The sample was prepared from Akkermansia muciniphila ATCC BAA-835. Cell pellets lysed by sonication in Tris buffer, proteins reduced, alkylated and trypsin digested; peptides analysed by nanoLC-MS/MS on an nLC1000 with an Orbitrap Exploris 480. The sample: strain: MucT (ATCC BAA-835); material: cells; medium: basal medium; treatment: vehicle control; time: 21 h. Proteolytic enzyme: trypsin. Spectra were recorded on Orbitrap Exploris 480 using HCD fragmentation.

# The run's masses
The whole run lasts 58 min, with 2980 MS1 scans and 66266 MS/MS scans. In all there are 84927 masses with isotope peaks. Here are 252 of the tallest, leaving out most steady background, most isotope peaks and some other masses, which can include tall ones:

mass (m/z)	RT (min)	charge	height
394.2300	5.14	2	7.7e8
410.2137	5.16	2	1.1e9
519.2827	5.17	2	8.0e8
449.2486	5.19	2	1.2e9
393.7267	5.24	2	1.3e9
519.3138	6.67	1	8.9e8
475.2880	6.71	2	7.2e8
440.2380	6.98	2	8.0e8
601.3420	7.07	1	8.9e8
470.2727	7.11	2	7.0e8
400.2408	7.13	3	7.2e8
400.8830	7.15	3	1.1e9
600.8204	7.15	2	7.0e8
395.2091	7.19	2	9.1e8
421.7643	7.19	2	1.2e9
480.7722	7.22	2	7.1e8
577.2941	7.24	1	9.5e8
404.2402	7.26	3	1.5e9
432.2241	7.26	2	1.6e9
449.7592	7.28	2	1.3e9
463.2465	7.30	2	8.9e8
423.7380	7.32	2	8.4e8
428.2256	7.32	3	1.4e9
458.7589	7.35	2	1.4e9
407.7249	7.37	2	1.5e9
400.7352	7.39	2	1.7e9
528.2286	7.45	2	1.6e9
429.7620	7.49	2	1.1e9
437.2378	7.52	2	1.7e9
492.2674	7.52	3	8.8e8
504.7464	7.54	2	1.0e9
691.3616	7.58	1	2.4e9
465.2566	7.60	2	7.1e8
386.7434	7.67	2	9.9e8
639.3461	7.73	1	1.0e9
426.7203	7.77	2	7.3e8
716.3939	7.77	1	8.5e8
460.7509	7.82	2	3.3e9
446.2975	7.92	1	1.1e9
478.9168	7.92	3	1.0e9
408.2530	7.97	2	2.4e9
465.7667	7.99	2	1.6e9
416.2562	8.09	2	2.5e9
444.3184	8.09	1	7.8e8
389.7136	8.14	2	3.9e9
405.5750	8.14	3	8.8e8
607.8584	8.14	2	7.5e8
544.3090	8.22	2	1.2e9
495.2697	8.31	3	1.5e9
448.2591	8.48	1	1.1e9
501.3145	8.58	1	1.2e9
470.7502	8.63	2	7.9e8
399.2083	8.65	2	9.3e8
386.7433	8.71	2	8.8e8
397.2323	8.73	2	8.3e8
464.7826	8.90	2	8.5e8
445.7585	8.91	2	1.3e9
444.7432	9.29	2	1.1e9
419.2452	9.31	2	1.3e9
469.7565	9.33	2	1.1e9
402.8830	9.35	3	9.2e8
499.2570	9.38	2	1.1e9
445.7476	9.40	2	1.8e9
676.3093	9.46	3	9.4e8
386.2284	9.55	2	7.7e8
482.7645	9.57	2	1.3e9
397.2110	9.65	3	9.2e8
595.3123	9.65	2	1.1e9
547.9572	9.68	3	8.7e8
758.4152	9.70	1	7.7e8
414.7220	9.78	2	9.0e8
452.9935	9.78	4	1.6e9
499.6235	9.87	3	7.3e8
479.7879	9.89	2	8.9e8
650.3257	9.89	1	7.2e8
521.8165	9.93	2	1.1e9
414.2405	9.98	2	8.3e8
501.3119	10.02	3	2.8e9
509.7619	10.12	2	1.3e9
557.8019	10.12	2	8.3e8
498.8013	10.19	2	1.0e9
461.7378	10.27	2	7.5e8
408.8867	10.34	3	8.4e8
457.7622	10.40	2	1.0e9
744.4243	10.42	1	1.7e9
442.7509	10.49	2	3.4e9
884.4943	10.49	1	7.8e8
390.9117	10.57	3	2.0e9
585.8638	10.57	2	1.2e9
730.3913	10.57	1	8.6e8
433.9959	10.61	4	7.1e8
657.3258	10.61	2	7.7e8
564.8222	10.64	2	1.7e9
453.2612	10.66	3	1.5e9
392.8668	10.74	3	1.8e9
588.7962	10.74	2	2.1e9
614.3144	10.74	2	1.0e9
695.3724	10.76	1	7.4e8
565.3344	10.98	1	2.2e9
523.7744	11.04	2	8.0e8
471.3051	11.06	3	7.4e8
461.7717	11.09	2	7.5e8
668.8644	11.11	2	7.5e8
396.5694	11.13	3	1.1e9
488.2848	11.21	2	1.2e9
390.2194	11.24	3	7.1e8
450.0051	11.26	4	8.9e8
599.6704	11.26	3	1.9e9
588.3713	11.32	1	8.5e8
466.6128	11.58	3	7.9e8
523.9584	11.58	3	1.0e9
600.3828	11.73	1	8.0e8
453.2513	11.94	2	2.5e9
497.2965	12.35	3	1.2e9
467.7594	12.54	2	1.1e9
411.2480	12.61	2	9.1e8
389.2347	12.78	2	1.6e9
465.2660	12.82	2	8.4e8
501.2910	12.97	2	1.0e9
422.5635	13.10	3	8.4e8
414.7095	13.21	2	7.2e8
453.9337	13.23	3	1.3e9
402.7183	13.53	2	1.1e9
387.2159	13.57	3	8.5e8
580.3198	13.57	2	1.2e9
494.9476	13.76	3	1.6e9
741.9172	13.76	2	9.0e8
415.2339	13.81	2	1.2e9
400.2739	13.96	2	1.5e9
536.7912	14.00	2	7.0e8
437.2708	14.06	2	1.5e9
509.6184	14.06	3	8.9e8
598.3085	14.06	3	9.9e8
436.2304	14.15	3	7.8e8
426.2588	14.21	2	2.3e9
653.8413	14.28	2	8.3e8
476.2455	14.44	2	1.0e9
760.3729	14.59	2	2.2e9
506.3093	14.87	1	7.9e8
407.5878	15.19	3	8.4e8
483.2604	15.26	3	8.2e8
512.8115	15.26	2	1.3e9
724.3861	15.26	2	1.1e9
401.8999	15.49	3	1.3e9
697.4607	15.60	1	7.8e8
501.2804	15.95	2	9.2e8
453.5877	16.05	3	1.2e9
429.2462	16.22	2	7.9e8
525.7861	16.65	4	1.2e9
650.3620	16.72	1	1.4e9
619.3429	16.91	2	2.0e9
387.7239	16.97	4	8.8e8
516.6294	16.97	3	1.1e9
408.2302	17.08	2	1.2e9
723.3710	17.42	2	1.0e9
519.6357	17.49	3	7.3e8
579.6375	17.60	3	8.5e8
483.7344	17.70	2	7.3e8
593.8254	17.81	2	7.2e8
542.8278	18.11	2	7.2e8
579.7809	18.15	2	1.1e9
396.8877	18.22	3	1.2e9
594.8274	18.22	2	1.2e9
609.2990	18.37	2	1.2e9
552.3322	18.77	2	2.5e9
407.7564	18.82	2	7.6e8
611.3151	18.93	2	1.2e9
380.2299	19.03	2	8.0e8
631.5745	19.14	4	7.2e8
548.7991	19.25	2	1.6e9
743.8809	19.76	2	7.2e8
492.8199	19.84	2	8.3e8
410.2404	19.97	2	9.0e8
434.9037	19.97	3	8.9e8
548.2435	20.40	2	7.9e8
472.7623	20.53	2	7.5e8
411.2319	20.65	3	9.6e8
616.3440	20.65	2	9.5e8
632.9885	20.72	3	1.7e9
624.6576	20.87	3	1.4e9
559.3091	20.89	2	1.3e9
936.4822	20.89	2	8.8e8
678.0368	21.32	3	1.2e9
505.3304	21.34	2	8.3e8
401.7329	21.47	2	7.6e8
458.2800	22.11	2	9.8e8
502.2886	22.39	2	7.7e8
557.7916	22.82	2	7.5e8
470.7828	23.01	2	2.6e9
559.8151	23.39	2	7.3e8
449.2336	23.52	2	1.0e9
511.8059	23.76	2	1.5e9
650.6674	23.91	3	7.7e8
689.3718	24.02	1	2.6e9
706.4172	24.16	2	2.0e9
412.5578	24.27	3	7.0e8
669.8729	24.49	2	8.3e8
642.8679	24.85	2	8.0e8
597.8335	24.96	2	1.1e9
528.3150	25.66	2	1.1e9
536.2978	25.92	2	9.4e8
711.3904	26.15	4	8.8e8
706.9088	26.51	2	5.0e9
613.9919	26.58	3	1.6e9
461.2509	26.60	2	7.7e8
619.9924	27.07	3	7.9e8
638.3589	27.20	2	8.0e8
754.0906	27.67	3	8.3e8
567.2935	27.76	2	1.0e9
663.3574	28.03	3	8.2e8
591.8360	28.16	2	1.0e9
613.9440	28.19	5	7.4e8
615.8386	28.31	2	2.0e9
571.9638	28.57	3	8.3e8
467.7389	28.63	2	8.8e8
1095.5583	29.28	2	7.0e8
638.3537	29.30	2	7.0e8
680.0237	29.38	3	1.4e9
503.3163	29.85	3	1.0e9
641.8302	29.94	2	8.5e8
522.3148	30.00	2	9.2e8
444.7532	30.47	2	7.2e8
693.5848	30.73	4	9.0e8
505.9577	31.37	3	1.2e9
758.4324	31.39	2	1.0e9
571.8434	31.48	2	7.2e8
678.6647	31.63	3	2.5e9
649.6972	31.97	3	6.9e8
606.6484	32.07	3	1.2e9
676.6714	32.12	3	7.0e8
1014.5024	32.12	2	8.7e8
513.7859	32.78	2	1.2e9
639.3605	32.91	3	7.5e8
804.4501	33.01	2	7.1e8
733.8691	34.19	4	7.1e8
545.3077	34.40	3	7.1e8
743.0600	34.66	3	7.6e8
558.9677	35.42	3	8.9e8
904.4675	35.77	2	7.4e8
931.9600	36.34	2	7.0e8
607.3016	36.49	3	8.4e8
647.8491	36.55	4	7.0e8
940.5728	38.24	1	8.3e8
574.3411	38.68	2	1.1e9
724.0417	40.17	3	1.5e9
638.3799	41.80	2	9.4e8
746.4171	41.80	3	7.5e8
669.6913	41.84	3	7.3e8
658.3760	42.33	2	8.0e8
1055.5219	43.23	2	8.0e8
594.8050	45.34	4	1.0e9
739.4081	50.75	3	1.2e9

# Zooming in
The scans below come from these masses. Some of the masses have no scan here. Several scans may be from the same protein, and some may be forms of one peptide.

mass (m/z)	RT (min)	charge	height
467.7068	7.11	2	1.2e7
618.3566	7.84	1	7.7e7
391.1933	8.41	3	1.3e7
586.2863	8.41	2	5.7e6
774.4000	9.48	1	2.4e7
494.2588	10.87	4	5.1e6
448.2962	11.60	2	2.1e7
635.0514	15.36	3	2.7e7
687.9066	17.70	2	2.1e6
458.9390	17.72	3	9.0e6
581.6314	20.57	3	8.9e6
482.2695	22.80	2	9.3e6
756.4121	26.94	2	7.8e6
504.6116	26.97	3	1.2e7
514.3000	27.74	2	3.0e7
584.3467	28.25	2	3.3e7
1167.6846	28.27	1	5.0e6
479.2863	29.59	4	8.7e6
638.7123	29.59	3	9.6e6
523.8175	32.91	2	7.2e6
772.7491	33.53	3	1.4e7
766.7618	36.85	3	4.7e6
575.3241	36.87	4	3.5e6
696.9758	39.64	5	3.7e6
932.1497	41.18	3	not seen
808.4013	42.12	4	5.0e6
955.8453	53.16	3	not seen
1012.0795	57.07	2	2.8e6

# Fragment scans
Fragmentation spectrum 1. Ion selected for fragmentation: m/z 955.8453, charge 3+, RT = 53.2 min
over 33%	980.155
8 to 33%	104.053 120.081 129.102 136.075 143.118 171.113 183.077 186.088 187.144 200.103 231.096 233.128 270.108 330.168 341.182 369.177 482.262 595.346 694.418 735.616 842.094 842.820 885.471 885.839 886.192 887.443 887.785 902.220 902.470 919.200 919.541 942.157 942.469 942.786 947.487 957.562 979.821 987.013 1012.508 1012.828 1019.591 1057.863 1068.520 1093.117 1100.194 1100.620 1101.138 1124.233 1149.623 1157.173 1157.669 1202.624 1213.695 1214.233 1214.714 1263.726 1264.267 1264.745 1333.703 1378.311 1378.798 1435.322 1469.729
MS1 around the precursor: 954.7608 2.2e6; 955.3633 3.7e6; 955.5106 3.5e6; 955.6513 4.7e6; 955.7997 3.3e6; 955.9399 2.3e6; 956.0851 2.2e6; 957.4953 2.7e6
Peptide call: unassigned

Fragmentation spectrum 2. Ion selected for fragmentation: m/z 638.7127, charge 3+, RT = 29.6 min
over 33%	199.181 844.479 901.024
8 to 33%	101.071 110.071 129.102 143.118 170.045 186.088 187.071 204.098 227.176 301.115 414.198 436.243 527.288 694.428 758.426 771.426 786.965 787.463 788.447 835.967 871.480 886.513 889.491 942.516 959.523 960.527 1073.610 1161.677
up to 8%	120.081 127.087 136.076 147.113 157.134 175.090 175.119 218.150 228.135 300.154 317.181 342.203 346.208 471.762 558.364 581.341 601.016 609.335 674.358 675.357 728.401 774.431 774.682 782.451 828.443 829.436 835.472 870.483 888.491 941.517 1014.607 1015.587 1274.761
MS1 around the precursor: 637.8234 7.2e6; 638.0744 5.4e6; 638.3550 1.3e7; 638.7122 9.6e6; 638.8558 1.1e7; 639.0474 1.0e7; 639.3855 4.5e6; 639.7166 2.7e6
Peptide call: ILDGQILFKGRDLVQAK, probability 99%
Protein: Oligopeptide/dipeptide ABC transporter, ATPase subunit (Amuc_1852, B2UN55)
Fragment assignments: immonium Q = 101.071; immonium F = 120.081; y1-H2O = 129.102; y1 = 147.113; int. GQ = 186.088; a2 = 199.181; y2 = 218.150; b2 = 227.176; int. VQ = 228.135; int. DGQ = 301.115; b3 = 342.203; y3 = 346.208; int. LDGQ = 414.198; b5 = 527.288; y5 = 558.364; y10++ = 581.341; y16+++ = 601.016; y12++ = 694.428; y14++ = 786.965; y14++ isotope = 787.463; y15-H2O++ = 835.472; y15-NH3++ = 835.967; y15++ = 844.479; y8 = 886.513; y16++ = 901.024; y9 = 1014.607; y10 = 1161.677; y11 = 1274.761
Another precursor seems to contribute: AMTKLEITAINA (2+), giving y2 = 204.098; y3 = 317.181; b6 = 674.358; b8 = 888.491; b9 = 959.523

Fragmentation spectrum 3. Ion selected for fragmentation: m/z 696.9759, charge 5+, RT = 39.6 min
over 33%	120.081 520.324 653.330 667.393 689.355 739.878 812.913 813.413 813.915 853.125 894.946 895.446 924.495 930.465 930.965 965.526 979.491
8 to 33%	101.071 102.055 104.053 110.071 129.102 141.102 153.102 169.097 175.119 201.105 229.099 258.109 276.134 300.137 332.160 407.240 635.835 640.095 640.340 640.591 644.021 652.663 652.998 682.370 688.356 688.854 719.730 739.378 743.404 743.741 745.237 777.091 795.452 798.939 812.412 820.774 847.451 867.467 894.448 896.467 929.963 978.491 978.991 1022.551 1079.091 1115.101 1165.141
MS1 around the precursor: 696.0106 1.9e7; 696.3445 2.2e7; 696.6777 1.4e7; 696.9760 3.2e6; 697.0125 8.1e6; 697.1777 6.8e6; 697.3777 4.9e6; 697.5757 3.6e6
Peptide call: HIGVIFQEPMTALNPVHSIGRQIGESLMLHR, probability 90%
Protein: Oligopeptide/dipeptide ABC transporter, ATPase subunit (Amuc_1852, B2UN55)
Fragment assignments: immonium Q = 101.071; immonium E = 102.055; immonium M = 104.053; immonium H = 110.071; immonium F = 120.081; y1 = 175.119; b4 = 407.240; b5 = 520.324; y17+++ = 644.021; b6 = 667.393; y19+++ = 719.730; y20+++ = 743.404; y20+++ isotope = 743.741; y21+++ = 777.091; b7 = 795.452; y14++ = 798.939; y22+++ = 820.774; y23+++ = 853.125; y15++ = 867.467; b8 = 924.495; y17++ = 965.526; y18++ = 1022.551; y19++ = 1079.091; y21++ = 1165.141

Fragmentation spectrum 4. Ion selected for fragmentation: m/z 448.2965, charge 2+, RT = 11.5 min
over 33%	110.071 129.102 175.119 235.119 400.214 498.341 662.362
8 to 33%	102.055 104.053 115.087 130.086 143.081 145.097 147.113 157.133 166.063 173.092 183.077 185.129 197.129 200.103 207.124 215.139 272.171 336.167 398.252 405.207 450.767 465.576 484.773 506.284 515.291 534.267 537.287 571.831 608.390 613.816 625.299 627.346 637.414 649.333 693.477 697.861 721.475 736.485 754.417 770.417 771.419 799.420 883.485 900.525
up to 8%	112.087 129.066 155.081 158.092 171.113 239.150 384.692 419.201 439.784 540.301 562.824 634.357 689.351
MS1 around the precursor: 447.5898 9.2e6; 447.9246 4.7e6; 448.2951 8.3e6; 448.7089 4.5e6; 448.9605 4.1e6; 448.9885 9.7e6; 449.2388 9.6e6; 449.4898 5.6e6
Peptide call: AAVRPIIR, probability 45%; other, probability 55%
Protein: FAD dependent oxidoreductase (Amuc_0786, B2UQ85), if the peptide is right
Fragment assignments: immonium R-NH3 = 112.087; a2 = 115.087; b2 = 143.081; y1-NH3 = 158.092; y1 = 175.119; b5-H2O++ = 239.150; b4 = 398.252; p-NH3++ = 439.784; y4 = 498.341; b6 = 608.390; y5-NH3 = 637.414; a7 = 693.477; b7 = 721.475; y6-NH3 = 736.485

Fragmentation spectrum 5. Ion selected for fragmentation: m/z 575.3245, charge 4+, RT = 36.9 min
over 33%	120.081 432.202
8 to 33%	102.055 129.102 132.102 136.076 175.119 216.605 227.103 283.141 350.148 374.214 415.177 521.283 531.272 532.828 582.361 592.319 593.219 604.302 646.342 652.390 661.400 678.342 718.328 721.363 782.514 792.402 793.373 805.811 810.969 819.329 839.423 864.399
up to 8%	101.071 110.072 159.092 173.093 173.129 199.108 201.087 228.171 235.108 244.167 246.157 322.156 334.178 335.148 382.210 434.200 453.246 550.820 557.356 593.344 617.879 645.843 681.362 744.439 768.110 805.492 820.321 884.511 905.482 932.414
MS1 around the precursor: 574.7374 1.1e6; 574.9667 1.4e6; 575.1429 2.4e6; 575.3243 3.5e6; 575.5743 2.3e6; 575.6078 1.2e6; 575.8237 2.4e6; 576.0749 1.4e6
Peptide call: KTKLPTIPGQVASIADFVPGCR, probability 99%
Protein: Oligopeptide/dipeptide ABC transporter, ATPase subunit (Amuc_1852, B2UN55)
Fragment assignments: immonium Q = 101.071; immonium F = 120.081; y1 = 175.119; int. PT = 199.108; y4++ = 216.605; int. PGQ = 283.141; y3 = 335.148; int. PGQV = 382.210; y4-NH3 = 415.177; y4 = 432.202; int. PGQVA = 453.246; y5 = 531.272; b10++ = 532.828; b11++ = 582.361; b12++ = 617.879; b13-H2O++ = 652.390; b13++ = 661.400; y6 = 678.342; b7 = 782.514; y7 = 793.373; b16++ = 810.969; y8 = 864.399; b17++ = 884.511; y18-H2O++ = 905.482

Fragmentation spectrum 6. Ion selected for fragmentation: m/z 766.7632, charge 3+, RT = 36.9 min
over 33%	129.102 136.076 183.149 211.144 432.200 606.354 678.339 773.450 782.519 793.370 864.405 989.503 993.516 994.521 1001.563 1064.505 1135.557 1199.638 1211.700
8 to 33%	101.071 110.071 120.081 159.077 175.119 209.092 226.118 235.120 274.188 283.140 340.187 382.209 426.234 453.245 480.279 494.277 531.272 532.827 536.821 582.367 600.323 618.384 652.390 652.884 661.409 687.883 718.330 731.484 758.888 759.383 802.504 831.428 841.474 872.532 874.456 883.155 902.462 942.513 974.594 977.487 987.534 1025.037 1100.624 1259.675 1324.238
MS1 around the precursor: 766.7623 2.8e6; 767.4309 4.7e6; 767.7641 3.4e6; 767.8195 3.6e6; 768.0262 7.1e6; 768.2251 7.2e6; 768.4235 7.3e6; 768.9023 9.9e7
The same neutral mass as scan 5, at another charge and at about the same time. Shared peaks include scan 5's b11++, b13++, y1, y4, y5, y6, y7 and y8.
Peptide call: KTKLPTIPGQVASIADFVPGCR, probability 99%
Protein: Oligopeptide/dipeptide ABC transporter, ATPase subunit (Amuc_1852, B2UN55)
Fragment assignments: immonium Q = 101.071; immonium F = 120.081; y1 = 175.119; int. PGQ = 283.140; int. PGQV = 382.209; y4 = 432.200; int. PGQVA = 453.245; y5 = 531.272; b10++ = 532.827; b11++ = 582.367; b13-NH3++ = 652.884; b13++ = 661.409; y6 = 678.339; y15++ = 758.888; y15++ isotope = 759.383; b7 = 782.519; y7 = 793.370; y8 = 864.405; y9 = 977.487; y10 = 1064.505; y11 = 1135.557

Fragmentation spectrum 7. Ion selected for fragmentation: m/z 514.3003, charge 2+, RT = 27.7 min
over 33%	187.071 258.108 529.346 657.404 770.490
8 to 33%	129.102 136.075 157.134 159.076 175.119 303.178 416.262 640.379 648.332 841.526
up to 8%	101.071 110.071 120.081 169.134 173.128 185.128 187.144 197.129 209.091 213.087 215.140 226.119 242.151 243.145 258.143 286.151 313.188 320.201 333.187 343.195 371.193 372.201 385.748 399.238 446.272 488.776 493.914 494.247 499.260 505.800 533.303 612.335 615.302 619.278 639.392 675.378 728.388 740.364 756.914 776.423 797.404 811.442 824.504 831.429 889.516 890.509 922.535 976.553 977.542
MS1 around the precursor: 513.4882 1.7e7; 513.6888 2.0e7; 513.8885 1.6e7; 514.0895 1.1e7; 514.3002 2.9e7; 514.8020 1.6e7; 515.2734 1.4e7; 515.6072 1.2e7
Peptide call: DAAIQLLQR, probability 99%
Protein: Oligopeptide/dipeptide ABC transporter, ATPase subunit (Amuc_1852, B2UN55)
Fragment assignments: immonium Q = 101.071; int. AI-CO = 157.134; a2 = 159.076; y1 = 175.119; int. AI = 185.128; b2 = 187.071; int. IQ = 242.151; b3 = 258.108; y2-NH3 = 286.151; y2 = 303.178; int. AIQ = 313.188; a4 = 343.195; b4 = 371.193; y6++ = 385.748; y3-NH3 = 399.238; y3 = 416.262; y4 = 529.346; b6 = 612.335; y5-NH3 = 640.379; y5 = 657.404; y6 = 770.490; y7-NH3 = 824.504; y7 = 841.526
Another precursor seems to contribute: NKFHALVNKYASTLSIKDSLSAR (5+), giving b2 = 243.145; y3 = 333.187; y4 = 446.272; y5 = 533.303; y6 = 648.332; y7 = 776.423; y8 = 889.516

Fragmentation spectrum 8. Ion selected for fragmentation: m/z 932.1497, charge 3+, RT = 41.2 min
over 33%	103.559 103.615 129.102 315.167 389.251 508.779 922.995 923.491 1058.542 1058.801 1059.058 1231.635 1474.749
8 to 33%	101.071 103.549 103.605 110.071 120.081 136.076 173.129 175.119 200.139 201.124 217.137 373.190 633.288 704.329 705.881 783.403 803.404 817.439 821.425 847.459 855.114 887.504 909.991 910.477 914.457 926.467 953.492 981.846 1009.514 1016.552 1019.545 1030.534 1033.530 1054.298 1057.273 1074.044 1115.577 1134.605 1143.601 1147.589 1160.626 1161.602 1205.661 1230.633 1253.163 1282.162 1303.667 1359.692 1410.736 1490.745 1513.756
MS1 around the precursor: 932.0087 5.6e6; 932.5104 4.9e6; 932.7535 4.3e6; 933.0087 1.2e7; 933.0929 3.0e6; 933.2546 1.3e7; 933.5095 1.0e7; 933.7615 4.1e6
Peptide call: no reliable match
Some peaks fit a peptide that may have been co-isolated: LAIGYTLDELRNDITR (2+), giving y1 = 175.119; y3 = 389.251; b8 = 847.459; y7 = 887.504; y8 = 1016.552; b13 = 1474.749

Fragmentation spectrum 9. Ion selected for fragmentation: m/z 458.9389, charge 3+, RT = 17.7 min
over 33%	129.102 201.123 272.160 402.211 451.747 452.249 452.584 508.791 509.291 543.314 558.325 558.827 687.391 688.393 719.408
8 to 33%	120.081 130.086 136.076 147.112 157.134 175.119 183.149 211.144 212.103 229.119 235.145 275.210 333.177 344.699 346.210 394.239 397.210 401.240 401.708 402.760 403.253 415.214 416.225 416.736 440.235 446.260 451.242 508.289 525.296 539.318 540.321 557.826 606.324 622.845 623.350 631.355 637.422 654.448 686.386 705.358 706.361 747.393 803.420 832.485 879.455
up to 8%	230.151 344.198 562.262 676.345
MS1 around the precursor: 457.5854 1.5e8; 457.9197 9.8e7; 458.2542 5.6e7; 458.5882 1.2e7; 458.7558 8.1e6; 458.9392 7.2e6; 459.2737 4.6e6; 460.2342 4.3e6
Peptide call: LKKDYALPLGEK, probability 99%
Protein: UBA/THIF-type NAD/FAD binding protein (Amuc_0073, B2ULC9)
Fragment assignments: y1-H2O = 129.102; y1-NH3 = 130.086; immonium Y = 136.076; y1 = 147.112; y5++ = 272.160; y3 = 333.177; int. PLGE = 397.210; y4 = 446.260; y5 = 543.314; y11-NH3++ = 622.845; y11-NH3++ isotope = 623.350; y11++ = 631.355; b6 = 719.408; b7 = 832.485

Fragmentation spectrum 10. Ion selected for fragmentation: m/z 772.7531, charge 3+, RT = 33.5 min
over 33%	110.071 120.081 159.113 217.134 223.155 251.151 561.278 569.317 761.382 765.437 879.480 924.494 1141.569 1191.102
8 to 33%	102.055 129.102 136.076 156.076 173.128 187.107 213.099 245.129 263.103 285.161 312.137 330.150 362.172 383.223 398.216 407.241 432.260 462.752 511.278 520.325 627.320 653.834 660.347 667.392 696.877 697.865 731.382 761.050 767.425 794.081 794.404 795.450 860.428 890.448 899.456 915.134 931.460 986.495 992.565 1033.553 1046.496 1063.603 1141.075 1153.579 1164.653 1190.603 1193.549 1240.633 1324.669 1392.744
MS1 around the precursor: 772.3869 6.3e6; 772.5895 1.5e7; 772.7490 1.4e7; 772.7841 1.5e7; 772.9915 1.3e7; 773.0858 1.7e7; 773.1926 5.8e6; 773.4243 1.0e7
Relative to scan 3, the neutral mass is about 1164.61 Da lighter. The peaks in common include that scan's b4, b5, b6, b7 and b8. Shifted by that mass, divided by the ion's charge: scan 3's y15++ to 285.161 (y5++ here), y17++ to 383.223 (y7++ here).
Peptide call: HIGVIFQEPMTALNPVHSIGR, probability 99%
Protein: Oligopeptide/dipeptide ABC transporter, ATPase subunit (Amuc_1852, B2UN55)
Fragment assignments: immonium E = 102.055; immonium H = 110.071; immonium F = 120.081; a2 = 223.155; b2 = 251.151; y5++ = 285.161; int. PMT-H2O = 312.137; int. PMT = 330.150; y7++ = 383.223; b4 = 407.241; y4 = 432.260; b8++ = 462.752; b9++ = 511.278; b5 = 520.325; y5 = 569.317; b11++ = 627.320; b12-H2O++ = 653.834; b6 = 667.392; y13++ = 696.877; y7 = 765.437; b7 = 795.450; y8 = 879.480; y16-NH3++ = 890.448; b8 = 924.494; y9 = 992.565; y19++ = 1033.553; y10 = 1063.603; y11 = 1164.653; b12 = 1324.669; y13 = 1392.744
Another precursor seems to contribute: SVPFGDELKAQPQGGGVTLREADGGVVFDAEAVYGKGH (5+), giving y1 = 156.076; b2 = 187.107; y2 = 213.099; y4 = 398.216; y5 = 561.278; y6 = 660.347; y7 = 731.382; y8 = 860.428; y9 = 931.460; y10 = 1046.496

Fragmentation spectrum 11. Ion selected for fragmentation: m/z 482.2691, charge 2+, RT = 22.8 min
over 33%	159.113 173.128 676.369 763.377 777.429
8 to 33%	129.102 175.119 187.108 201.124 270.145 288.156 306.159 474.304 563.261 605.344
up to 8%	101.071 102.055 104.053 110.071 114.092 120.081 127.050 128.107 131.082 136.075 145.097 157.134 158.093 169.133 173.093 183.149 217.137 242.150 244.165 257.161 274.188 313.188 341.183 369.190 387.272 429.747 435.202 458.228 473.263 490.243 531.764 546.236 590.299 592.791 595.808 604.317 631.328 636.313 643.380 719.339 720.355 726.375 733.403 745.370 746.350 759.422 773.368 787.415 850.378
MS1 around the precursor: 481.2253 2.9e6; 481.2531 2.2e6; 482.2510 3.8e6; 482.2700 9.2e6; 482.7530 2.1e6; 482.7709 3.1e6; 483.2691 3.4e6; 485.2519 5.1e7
Peptide call: SVTAMSIVR, probability 99%
Protein: Oligopeptide/dipeptide ABC transporter, ATPase subunit (Amuc_1852, B2UN55)
Fragment assignments: immonium M = 104.053; int. TA-CO = 145.097; y1-NH3 = 158.093; a2 = 159.113; int. TA = 173.093; int. VT-CO = 173.128; y1 = 175.119; b2 = 187.108; int. VT = 201.124; y2-NH3 = 257.161; b3-H2O = 270.145; y2 = 274.188; b3 = 288.156; b4-H2O = 341.183; y3 = 387.272; y8-H2O++ = 429.747; p-H2O++ = 473.263; y4 = 474.304; y5 = 605.344; y7-H2O = 759.422; y7 = 777.429

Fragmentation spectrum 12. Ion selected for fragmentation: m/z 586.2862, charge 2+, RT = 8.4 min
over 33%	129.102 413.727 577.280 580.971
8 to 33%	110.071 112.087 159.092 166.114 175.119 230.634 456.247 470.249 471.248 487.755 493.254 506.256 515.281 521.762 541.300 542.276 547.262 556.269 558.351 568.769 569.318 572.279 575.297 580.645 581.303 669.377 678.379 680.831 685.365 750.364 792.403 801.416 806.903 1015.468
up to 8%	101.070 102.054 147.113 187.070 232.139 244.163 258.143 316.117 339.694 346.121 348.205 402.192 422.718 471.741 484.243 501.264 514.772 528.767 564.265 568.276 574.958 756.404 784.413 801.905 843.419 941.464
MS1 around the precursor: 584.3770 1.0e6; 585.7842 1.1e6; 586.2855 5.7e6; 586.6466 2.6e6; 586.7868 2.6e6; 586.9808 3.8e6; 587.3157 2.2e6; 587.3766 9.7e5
Peptide call: ETDMHGIRGR, probability 99%
Protein: Oligopeptide/dipeptide ABC transporter, ATPase subunit (Amuc_1852, B2UN55)
Fragment assignments: a1 = 102.054; immonium H = 110.071; immonium R-NH3 = 112.087; y1 = 175.119; y2 = 232.139; y6-NH3++ = 339.694; b3 = 346.121; y6++ = 348.205; y7++ = 413.727; y8++ = 471.248; y9++ = 521.762; y5 = 558.351; p-H2O++ = 577.280; y6-NH3 = 678.379; y8 = 941.464

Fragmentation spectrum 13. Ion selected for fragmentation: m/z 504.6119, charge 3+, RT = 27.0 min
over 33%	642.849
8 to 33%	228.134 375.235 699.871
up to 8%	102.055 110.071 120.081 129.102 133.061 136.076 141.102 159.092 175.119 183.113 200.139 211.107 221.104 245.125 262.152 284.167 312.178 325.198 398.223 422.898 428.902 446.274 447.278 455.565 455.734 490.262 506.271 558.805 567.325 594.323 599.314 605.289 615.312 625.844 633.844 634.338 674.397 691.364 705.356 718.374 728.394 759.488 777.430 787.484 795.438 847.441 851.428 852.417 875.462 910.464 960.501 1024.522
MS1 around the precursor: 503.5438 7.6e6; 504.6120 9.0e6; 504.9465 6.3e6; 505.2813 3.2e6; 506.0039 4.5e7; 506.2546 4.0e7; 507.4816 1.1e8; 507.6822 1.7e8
Peptide call: INPARIEIDDLSR, probability 99%
Protein: UBA/THIF-type NAD/FAD binding protein (Amuc_0073, B2ULC9)
Fragment assignments: immonium E = 102.055; y1 = 175.119; a2 = 200.139; b2-NH3 = 211.107; b2 = 228.134; y2-NH3 = 245.125; y2 = 262.152; int. PAR = 325.198; y3 = 375.235; y11+++ = 428.902; y4 = 490.262; y9++ = 558.805; int. PARIE = 567.325; y10++ = 594.323; y5 = 605.289; b11++ = 625.844; y11-H2O++ = 633.844; y11-NH3++ = 634.338; y11++ = 642.849; y12-NH3++ = 691.364; y12++ = 699.871; y6 = 718.374; b7-NH3 = 777.430; y8 = 960.501

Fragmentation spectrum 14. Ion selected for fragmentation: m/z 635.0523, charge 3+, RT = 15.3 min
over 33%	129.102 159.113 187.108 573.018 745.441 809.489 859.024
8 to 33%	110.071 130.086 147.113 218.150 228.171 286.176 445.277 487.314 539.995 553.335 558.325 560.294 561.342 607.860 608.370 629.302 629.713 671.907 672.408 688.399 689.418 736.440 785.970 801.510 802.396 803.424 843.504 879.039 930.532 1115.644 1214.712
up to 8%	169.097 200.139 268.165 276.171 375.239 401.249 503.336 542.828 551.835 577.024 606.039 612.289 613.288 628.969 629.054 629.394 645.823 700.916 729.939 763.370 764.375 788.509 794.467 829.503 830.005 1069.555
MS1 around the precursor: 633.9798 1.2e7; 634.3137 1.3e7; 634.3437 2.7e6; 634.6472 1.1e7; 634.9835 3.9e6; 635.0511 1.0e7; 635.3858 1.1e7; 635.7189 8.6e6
Peptide call: none found

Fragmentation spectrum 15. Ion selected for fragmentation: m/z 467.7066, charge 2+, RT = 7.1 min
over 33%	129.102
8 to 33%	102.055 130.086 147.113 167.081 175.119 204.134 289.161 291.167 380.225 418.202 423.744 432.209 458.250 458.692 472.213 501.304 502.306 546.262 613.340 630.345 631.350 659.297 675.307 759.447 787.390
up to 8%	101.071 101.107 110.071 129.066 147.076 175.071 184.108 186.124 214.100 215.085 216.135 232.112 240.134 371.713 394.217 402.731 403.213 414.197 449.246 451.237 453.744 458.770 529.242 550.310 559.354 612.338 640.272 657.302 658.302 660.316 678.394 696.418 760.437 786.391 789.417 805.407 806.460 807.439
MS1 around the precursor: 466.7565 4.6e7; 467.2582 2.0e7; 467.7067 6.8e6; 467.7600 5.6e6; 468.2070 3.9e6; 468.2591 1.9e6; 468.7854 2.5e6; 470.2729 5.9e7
Peptide call: QMEQENR, probability 99%
Protein: Uncharacterized protein (Amuc_1394, B2UKU5)
Fragment assignments: a1 = 101.071; immonium E = 102.055; y1 = 175.119; a2 = 232.112; y2 = 289.161; y3 = 418.202; y4-NH3 = 529.242; y4 = 546.262; y5-H2O = 657.302; y5 = 675.307
Another precursor seems to contribute: SSKEPISGK (2+), giving y1 = 147.113; b2 = 175.071; y2 = 204.134; y3 = 291.167; b4 = 432.209; y5 = 501.304; y6 = 630.345

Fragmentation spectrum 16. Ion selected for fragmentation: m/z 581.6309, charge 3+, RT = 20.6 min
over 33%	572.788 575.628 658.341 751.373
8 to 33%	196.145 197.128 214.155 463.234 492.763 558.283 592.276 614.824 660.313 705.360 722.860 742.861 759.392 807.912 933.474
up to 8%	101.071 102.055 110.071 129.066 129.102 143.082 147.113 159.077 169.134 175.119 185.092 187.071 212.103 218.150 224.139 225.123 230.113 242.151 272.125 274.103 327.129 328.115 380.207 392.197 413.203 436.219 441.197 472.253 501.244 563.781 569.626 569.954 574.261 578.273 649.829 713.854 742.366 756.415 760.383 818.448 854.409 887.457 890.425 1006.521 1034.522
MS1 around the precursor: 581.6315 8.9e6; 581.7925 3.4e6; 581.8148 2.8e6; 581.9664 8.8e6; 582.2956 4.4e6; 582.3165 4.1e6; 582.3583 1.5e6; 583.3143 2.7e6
Peptide call: QIGESLMLHRGMNTR, probability 99%
Protein: Oligopeptide/dipeptide ABC transporter, ATPase subunit (Amuc_1852, B2UN55)
Fragment assignments: a1 = 101.071; immonium E = 102.055; immonium H = 110.071; int. GE-CO = 159.077; y1 = 175.119; int. GE = 187.071; a2 = 214.155; b2-H2O = 224.139; b2-NH3 = 225.123; b2 = 242.151; int. GES = 274.103; y7++ = 436.219; y8++ = 492.763; y9++ = 558.283; p-H2O+++ = 575.628; y5 = 578.273; y10++ = 614.824; y11-NH3++ = 649.829; y11++ = 658.341; y12-H2O++ = 713.854; y12++ = 722.860; y13-H2O++ = 742.366; y13-NH3++ = 742.861; y13++ = 751.373; y14++ = 807.912; y7-NH3 = 854.409

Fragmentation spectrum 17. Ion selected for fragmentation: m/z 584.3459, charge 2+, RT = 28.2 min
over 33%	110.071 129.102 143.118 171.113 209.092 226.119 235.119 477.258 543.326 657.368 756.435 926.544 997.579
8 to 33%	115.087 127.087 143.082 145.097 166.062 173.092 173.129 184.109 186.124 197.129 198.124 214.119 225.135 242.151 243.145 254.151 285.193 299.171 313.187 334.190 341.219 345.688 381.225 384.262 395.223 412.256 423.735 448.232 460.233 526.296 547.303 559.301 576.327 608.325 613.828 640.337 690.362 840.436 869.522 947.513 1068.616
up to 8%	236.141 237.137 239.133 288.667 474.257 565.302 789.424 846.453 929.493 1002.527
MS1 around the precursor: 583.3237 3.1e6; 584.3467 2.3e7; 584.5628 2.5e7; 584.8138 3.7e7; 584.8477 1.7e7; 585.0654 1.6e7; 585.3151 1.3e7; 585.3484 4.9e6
Peptide call: VAAGLVNPLTGR, probability 99%
Protein: FAD dependent oxidoreductase (Amuc_0786, B2UQ85)
Fragment assignments: int. AA-CO = 115.087; int. AA = 143.082; a2 = 143.118; b2 = 171.113; int. VN-CO = 186.124; int. VN = 214.119; b3 = 242.151; b4 = 299.171; int. AAGL = 313.187; int. AGLV = 341.219; a5 = 384.262; b5 = 412.256; y5-NH3 = 526.296; y5 = 543.326; y6-NH3 = 640.337; y6 = 657.368; y7 = 756.435; y8 = 869.522; y9 = 926.544; y10 = 997.579; y11 = 1068.616

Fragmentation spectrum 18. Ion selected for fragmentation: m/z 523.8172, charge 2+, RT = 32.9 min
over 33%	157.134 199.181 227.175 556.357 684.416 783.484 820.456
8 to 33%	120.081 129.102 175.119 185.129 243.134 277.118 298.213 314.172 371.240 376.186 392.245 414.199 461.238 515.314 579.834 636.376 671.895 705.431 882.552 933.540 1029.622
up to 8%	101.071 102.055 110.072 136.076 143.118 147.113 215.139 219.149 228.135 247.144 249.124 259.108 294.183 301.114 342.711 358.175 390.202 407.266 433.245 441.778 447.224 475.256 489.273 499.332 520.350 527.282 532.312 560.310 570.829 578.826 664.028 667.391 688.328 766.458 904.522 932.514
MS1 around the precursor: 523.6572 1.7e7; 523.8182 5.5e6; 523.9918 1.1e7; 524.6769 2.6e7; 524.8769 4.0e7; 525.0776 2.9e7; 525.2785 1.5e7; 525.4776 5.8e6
Compared with scan 2, the neutral mass is about 867.50 Da lighter. Recurring here: that scan's b2, b5 and y1. Moved by the same mass: that scan's y10 to 294.183 (y2 here), y11 to 407.266 (y3 here).
Peptide call: ILDGQILFK, probability 99%
Protein: Oligopeptide/dipeptide ABC transporter, ATPase subunit (Amuc_1852, B2UN55)
Fragment assignments: immonium Q = 101.071; immonium F = 120.081; y1-H2O = 129.102; y1 = 147.113; a2 = 199.181; b2 = 227.175; y2 = 294.183; int. DGQ = 301.114; y3 = 407.266; int. LDGQ = 414.199; y4 = 520.350; b5 = 527.282; y6 = 705.431; y7 = 820.456; y8 = 933.540
Another precursor seems to contribute: IIAIEFVVQGKPVR (3+), giving y1 = 175.119; b3 = 298.213; y3 = 371.240; y4 = 499.332; y5 = 556.357; y6 = 684.416; y7 = 783.484; y8 = 882.552; y9 = 1029.622

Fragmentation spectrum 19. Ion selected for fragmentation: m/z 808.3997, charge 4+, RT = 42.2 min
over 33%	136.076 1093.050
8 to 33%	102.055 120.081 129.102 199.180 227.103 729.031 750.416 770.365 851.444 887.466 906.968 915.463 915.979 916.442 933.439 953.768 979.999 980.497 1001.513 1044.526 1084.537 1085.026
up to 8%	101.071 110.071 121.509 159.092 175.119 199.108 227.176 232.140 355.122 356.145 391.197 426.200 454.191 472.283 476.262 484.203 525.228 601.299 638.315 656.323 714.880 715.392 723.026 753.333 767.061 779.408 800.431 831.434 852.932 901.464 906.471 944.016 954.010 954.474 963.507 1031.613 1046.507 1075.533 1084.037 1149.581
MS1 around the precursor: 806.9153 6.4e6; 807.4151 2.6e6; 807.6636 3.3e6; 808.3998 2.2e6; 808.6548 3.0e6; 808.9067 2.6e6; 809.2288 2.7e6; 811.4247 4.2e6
Peptide call: EGADVALNYLPEEQSDAEEVAELIRKEGR, probability 90%
Protein: Uncharacterized oxidoreductase YghA (Amuc_0777, B2UQ76)
Fragment assignments: immonium Q = 101.071; a1 = 102.055; immonium Y = 136.076; y1 = 175.119; int. PE-CO = 199.108; int. LI-CO = 199.180; int. PE = 227.103; int. LI = 227.176; y2 = 232.140; b4-H2O = 355.122; int. PEE = 356.145; int. LNY = 391.197; b5-H2O = 454.191; int. PEEQ = 484.203; b6-H2O = 525.228; b7-H2O = 638.315; b7 = 656.323; y12++ = 714.880; y19+++ = 729.031; y13++ = 750.416; b8-NH3 = 753.333; b8 = 770.365; y15++ = 851.444; y16-H2O++ = 906.471; y16-NH3++ = 906.968; y16++ = 915.463; b9 = 933.439; y17++ = 979.999; y17++ isotope = 980.497; y18++ = 1044.526; b10 = 1046.507; y19-H2O++ = 1084.037; y19-NH3++ = 1084.537; y19++ = 1093.050; y20++ = 1149.581

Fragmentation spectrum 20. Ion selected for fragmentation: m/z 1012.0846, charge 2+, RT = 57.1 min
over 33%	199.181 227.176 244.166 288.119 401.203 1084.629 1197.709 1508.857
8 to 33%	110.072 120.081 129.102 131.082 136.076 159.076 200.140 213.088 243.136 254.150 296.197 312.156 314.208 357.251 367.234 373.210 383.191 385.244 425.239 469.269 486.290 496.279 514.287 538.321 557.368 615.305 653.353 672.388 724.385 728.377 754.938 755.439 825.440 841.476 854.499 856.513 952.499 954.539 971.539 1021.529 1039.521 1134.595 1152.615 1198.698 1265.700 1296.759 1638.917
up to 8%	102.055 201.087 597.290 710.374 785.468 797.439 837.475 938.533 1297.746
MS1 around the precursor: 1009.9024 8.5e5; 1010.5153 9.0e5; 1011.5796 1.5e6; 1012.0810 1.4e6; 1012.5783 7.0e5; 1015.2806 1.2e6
Peptide call: LLSAEPDVIIDAIDSLIPK isolated at M+1, probability 90%
Protein: UBA/THIF-type NAD/FAD binding protein (Amuc_0073, B2ULC9)
Fragment assignments: immonium E = 102.055; y1-H2O = 129.102; int. SA-CO = 131.082; int. SA = 159.076; a2 = 199.181; int. AE = 201.087; int. PD = 213.088; b2 = 227.176; y2 = 244.166; int. SAE = 288.119; b3-H2O = 296.197; int. PDV = 312.156; b3 = 314.208; y3 = 357.251; b4-H2O = 367.234; b4 = 385.244; int. LSAE = 401.203; int. PDVI = 425.239; a5 = 486.290; b5-H2O = 496.279; b5 = 514.287; int. PDVII = 538.321; y5 = 557.368; int. PDVIID = 653.353; y6 = 672.388; y14++ = 754.938; y14++ isotope = 755.439; y7 = 785.468; a8 = 797.439; b8 = 825.440; y8 = 856.513; b9 = 938.533; y9 = 971.539; y10 = 1084.629; y11 = 1197.709; y12 = 1296.759; y14 = 1508.857

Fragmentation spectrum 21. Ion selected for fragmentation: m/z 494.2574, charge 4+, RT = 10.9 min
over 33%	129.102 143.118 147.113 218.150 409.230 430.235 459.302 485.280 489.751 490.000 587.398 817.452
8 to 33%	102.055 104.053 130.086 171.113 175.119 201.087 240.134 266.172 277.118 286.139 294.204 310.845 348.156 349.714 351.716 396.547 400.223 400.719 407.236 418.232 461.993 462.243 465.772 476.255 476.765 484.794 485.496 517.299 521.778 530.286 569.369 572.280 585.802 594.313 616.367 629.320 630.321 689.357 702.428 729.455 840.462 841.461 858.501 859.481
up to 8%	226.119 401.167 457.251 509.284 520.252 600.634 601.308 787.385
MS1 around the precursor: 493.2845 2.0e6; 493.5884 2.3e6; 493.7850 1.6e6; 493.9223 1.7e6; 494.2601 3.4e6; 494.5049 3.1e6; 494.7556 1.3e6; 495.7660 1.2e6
Peptide call: ELRQMEQENRESLRR, probability 90%
Protein: Uncharacterized protein (Amuc_1394, B2UKU5)
Fragment assignments: a1 = 102.055; immonium M = 104.053; y1 = 175.119; y4++ = 266.172; y7+++ = 310.845; y9+++ = 396.547; y6-NH3++ = 400.223; y7-NH3++ = 457.251; y14++++ = 461.993; y14++++ isotope = 462.243; y7++ = 465.772; p-H2O++++ = 489.751; p-NH3++++ = 490.000; b4-H2O = 509.284; y8-NH3++ = 521.778; y8++ = 530.286; y9-NH3++ = 585.802; y9++ = 594.313; b14+++ = 600.634; b6 = 787.385

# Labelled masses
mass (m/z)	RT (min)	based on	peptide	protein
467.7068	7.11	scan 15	QMEQENR	Uncharacterized protein (B2UKU5)
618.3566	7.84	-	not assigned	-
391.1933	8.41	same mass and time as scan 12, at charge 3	ETDMHGIRGR	Oligopeptide/dipeptide ABC transporter, ATPase subunit (B2UN55)
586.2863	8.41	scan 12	ETDMHGIRGR	Oligopeptide/dipeptide ABC transporter, ATPase subunit (B2UN55)
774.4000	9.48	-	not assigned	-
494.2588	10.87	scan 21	ELRQMEQENRESLRR	Uncharacterized protein (B2UKU5)
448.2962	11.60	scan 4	AAVRPIIR (only a guess)	FAD dependent oxidoreductase (B2UQ85), if the peptide is right
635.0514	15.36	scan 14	not assigned	-
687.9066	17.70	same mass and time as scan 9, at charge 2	LKKDYALPLGEK	UBA/THIF-type NAD/FAD binding protein (B2ULC9)
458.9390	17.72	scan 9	LKKDYALPLGEK	UBA/THIF-type NAD/FAD binding protein (B2ULC9)
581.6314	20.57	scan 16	QIGESLMLHRGMNTR	Oligopeptide/dipeptide ABC transporter, ATPase subunit (B2UN55)
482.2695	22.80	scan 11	SVTAMSIVR	Oligopeptide/dipeptide ABC transporter, ATPase subunit (B2UN55)
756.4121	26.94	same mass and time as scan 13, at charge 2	INPARIEIDDLSR	UBA/THIF-type NAD/FAD binding protein (B2ULC9)
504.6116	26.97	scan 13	INPARIEIDDLSR	UBA/THIF-type NAD/FAD binding protein (B2ULC9)
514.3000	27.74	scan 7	DAAIQLLQR	Oligopeptide/dipeptide ABC transporter, ATPase subunit (B2UN55)
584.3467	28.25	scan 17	VAAGLVNPLTGR	FAD dependent oxidoreductase (B2UQ85)
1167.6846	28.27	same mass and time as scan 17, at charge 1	VAAGLVNPLTGR	FAD dependent oxidoreductase (B2UQ85)
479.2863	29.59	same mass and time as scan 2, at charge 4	ILDGQILFKGRDLVQAK	Oligopeptide/dipeptide ABC transporter, ATPase subunit (B2UN55)
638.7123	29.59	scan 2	ILDGQILFKGRDLVQAK	Oligopeptide/dipeptide ABC transporter, ATPase subunit (B2UN55)
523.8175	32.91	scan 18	ILDGQILFK	Oligopeptide/dipeptide ABC transporter, ATPase subunit (B2UN55)
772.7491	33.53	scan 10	HIGVIFQEPMTALNPVHSIGR	Oligopeptide/dipeptide ABC transporter, ATPase subunit (B2UN55)
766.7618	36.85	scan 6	KTKLPTIPGQVASIADFVPGCR	Oligopeptide/dipeptide ABC transporter, ATPase subunit (B2UN55)
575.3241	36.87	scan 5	KTKLPTIPGQVASIADFVPGCR	Oligopeptide/dipeptide ABC transporter, ATPase subunit (B2UN55)
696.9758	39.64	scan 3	HIGVIFQEPMTALNPVHSIGRQIGESLMLHR	Oligopeptide/dipeptide ABC transporter, ATPase subunit (B2UN55)
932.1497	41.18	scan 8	not assigned	-
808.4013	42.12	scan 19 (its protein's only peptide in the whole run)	EGADVALNYLPEEQSDAEEVAELIRKEGR	Uncharacterized oxidoreductase YghA (B2UQ76) (rests on one peptide)
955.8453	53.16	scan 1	not assigned	-
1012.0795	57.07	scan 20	LLSAEPDVIIDAIDSLIPK isolated at M+1	UBA/THIF-type NAD/FAD binding protein (B2ULC9)

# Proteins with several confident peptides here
- Scans 2, 3, 5, 6, 7, 10, 11, 12, 16 and 18: 9 peptides of Oligopeptide/dipeptide ABC transporter, ATPase subunit (Amuc_1852, B2UN55). These scans cover residues 49-57, 66-128, 132-140 and 268-289 of its 325 residues.
- Scans 9, 13 and 20: 3 peptides of UBA/THIF-type NAD/FAD binding protein (Amuc_0073, B2ULC9). These scans cover residues 111-129, 153-165 and 179-190 of its 264 residues.
- Scans 15 and 21: 2 peptides of Uncharacterized protein (Amuc_1394, B2UKU5). These scans cover residues 119-133 of its 151 residues.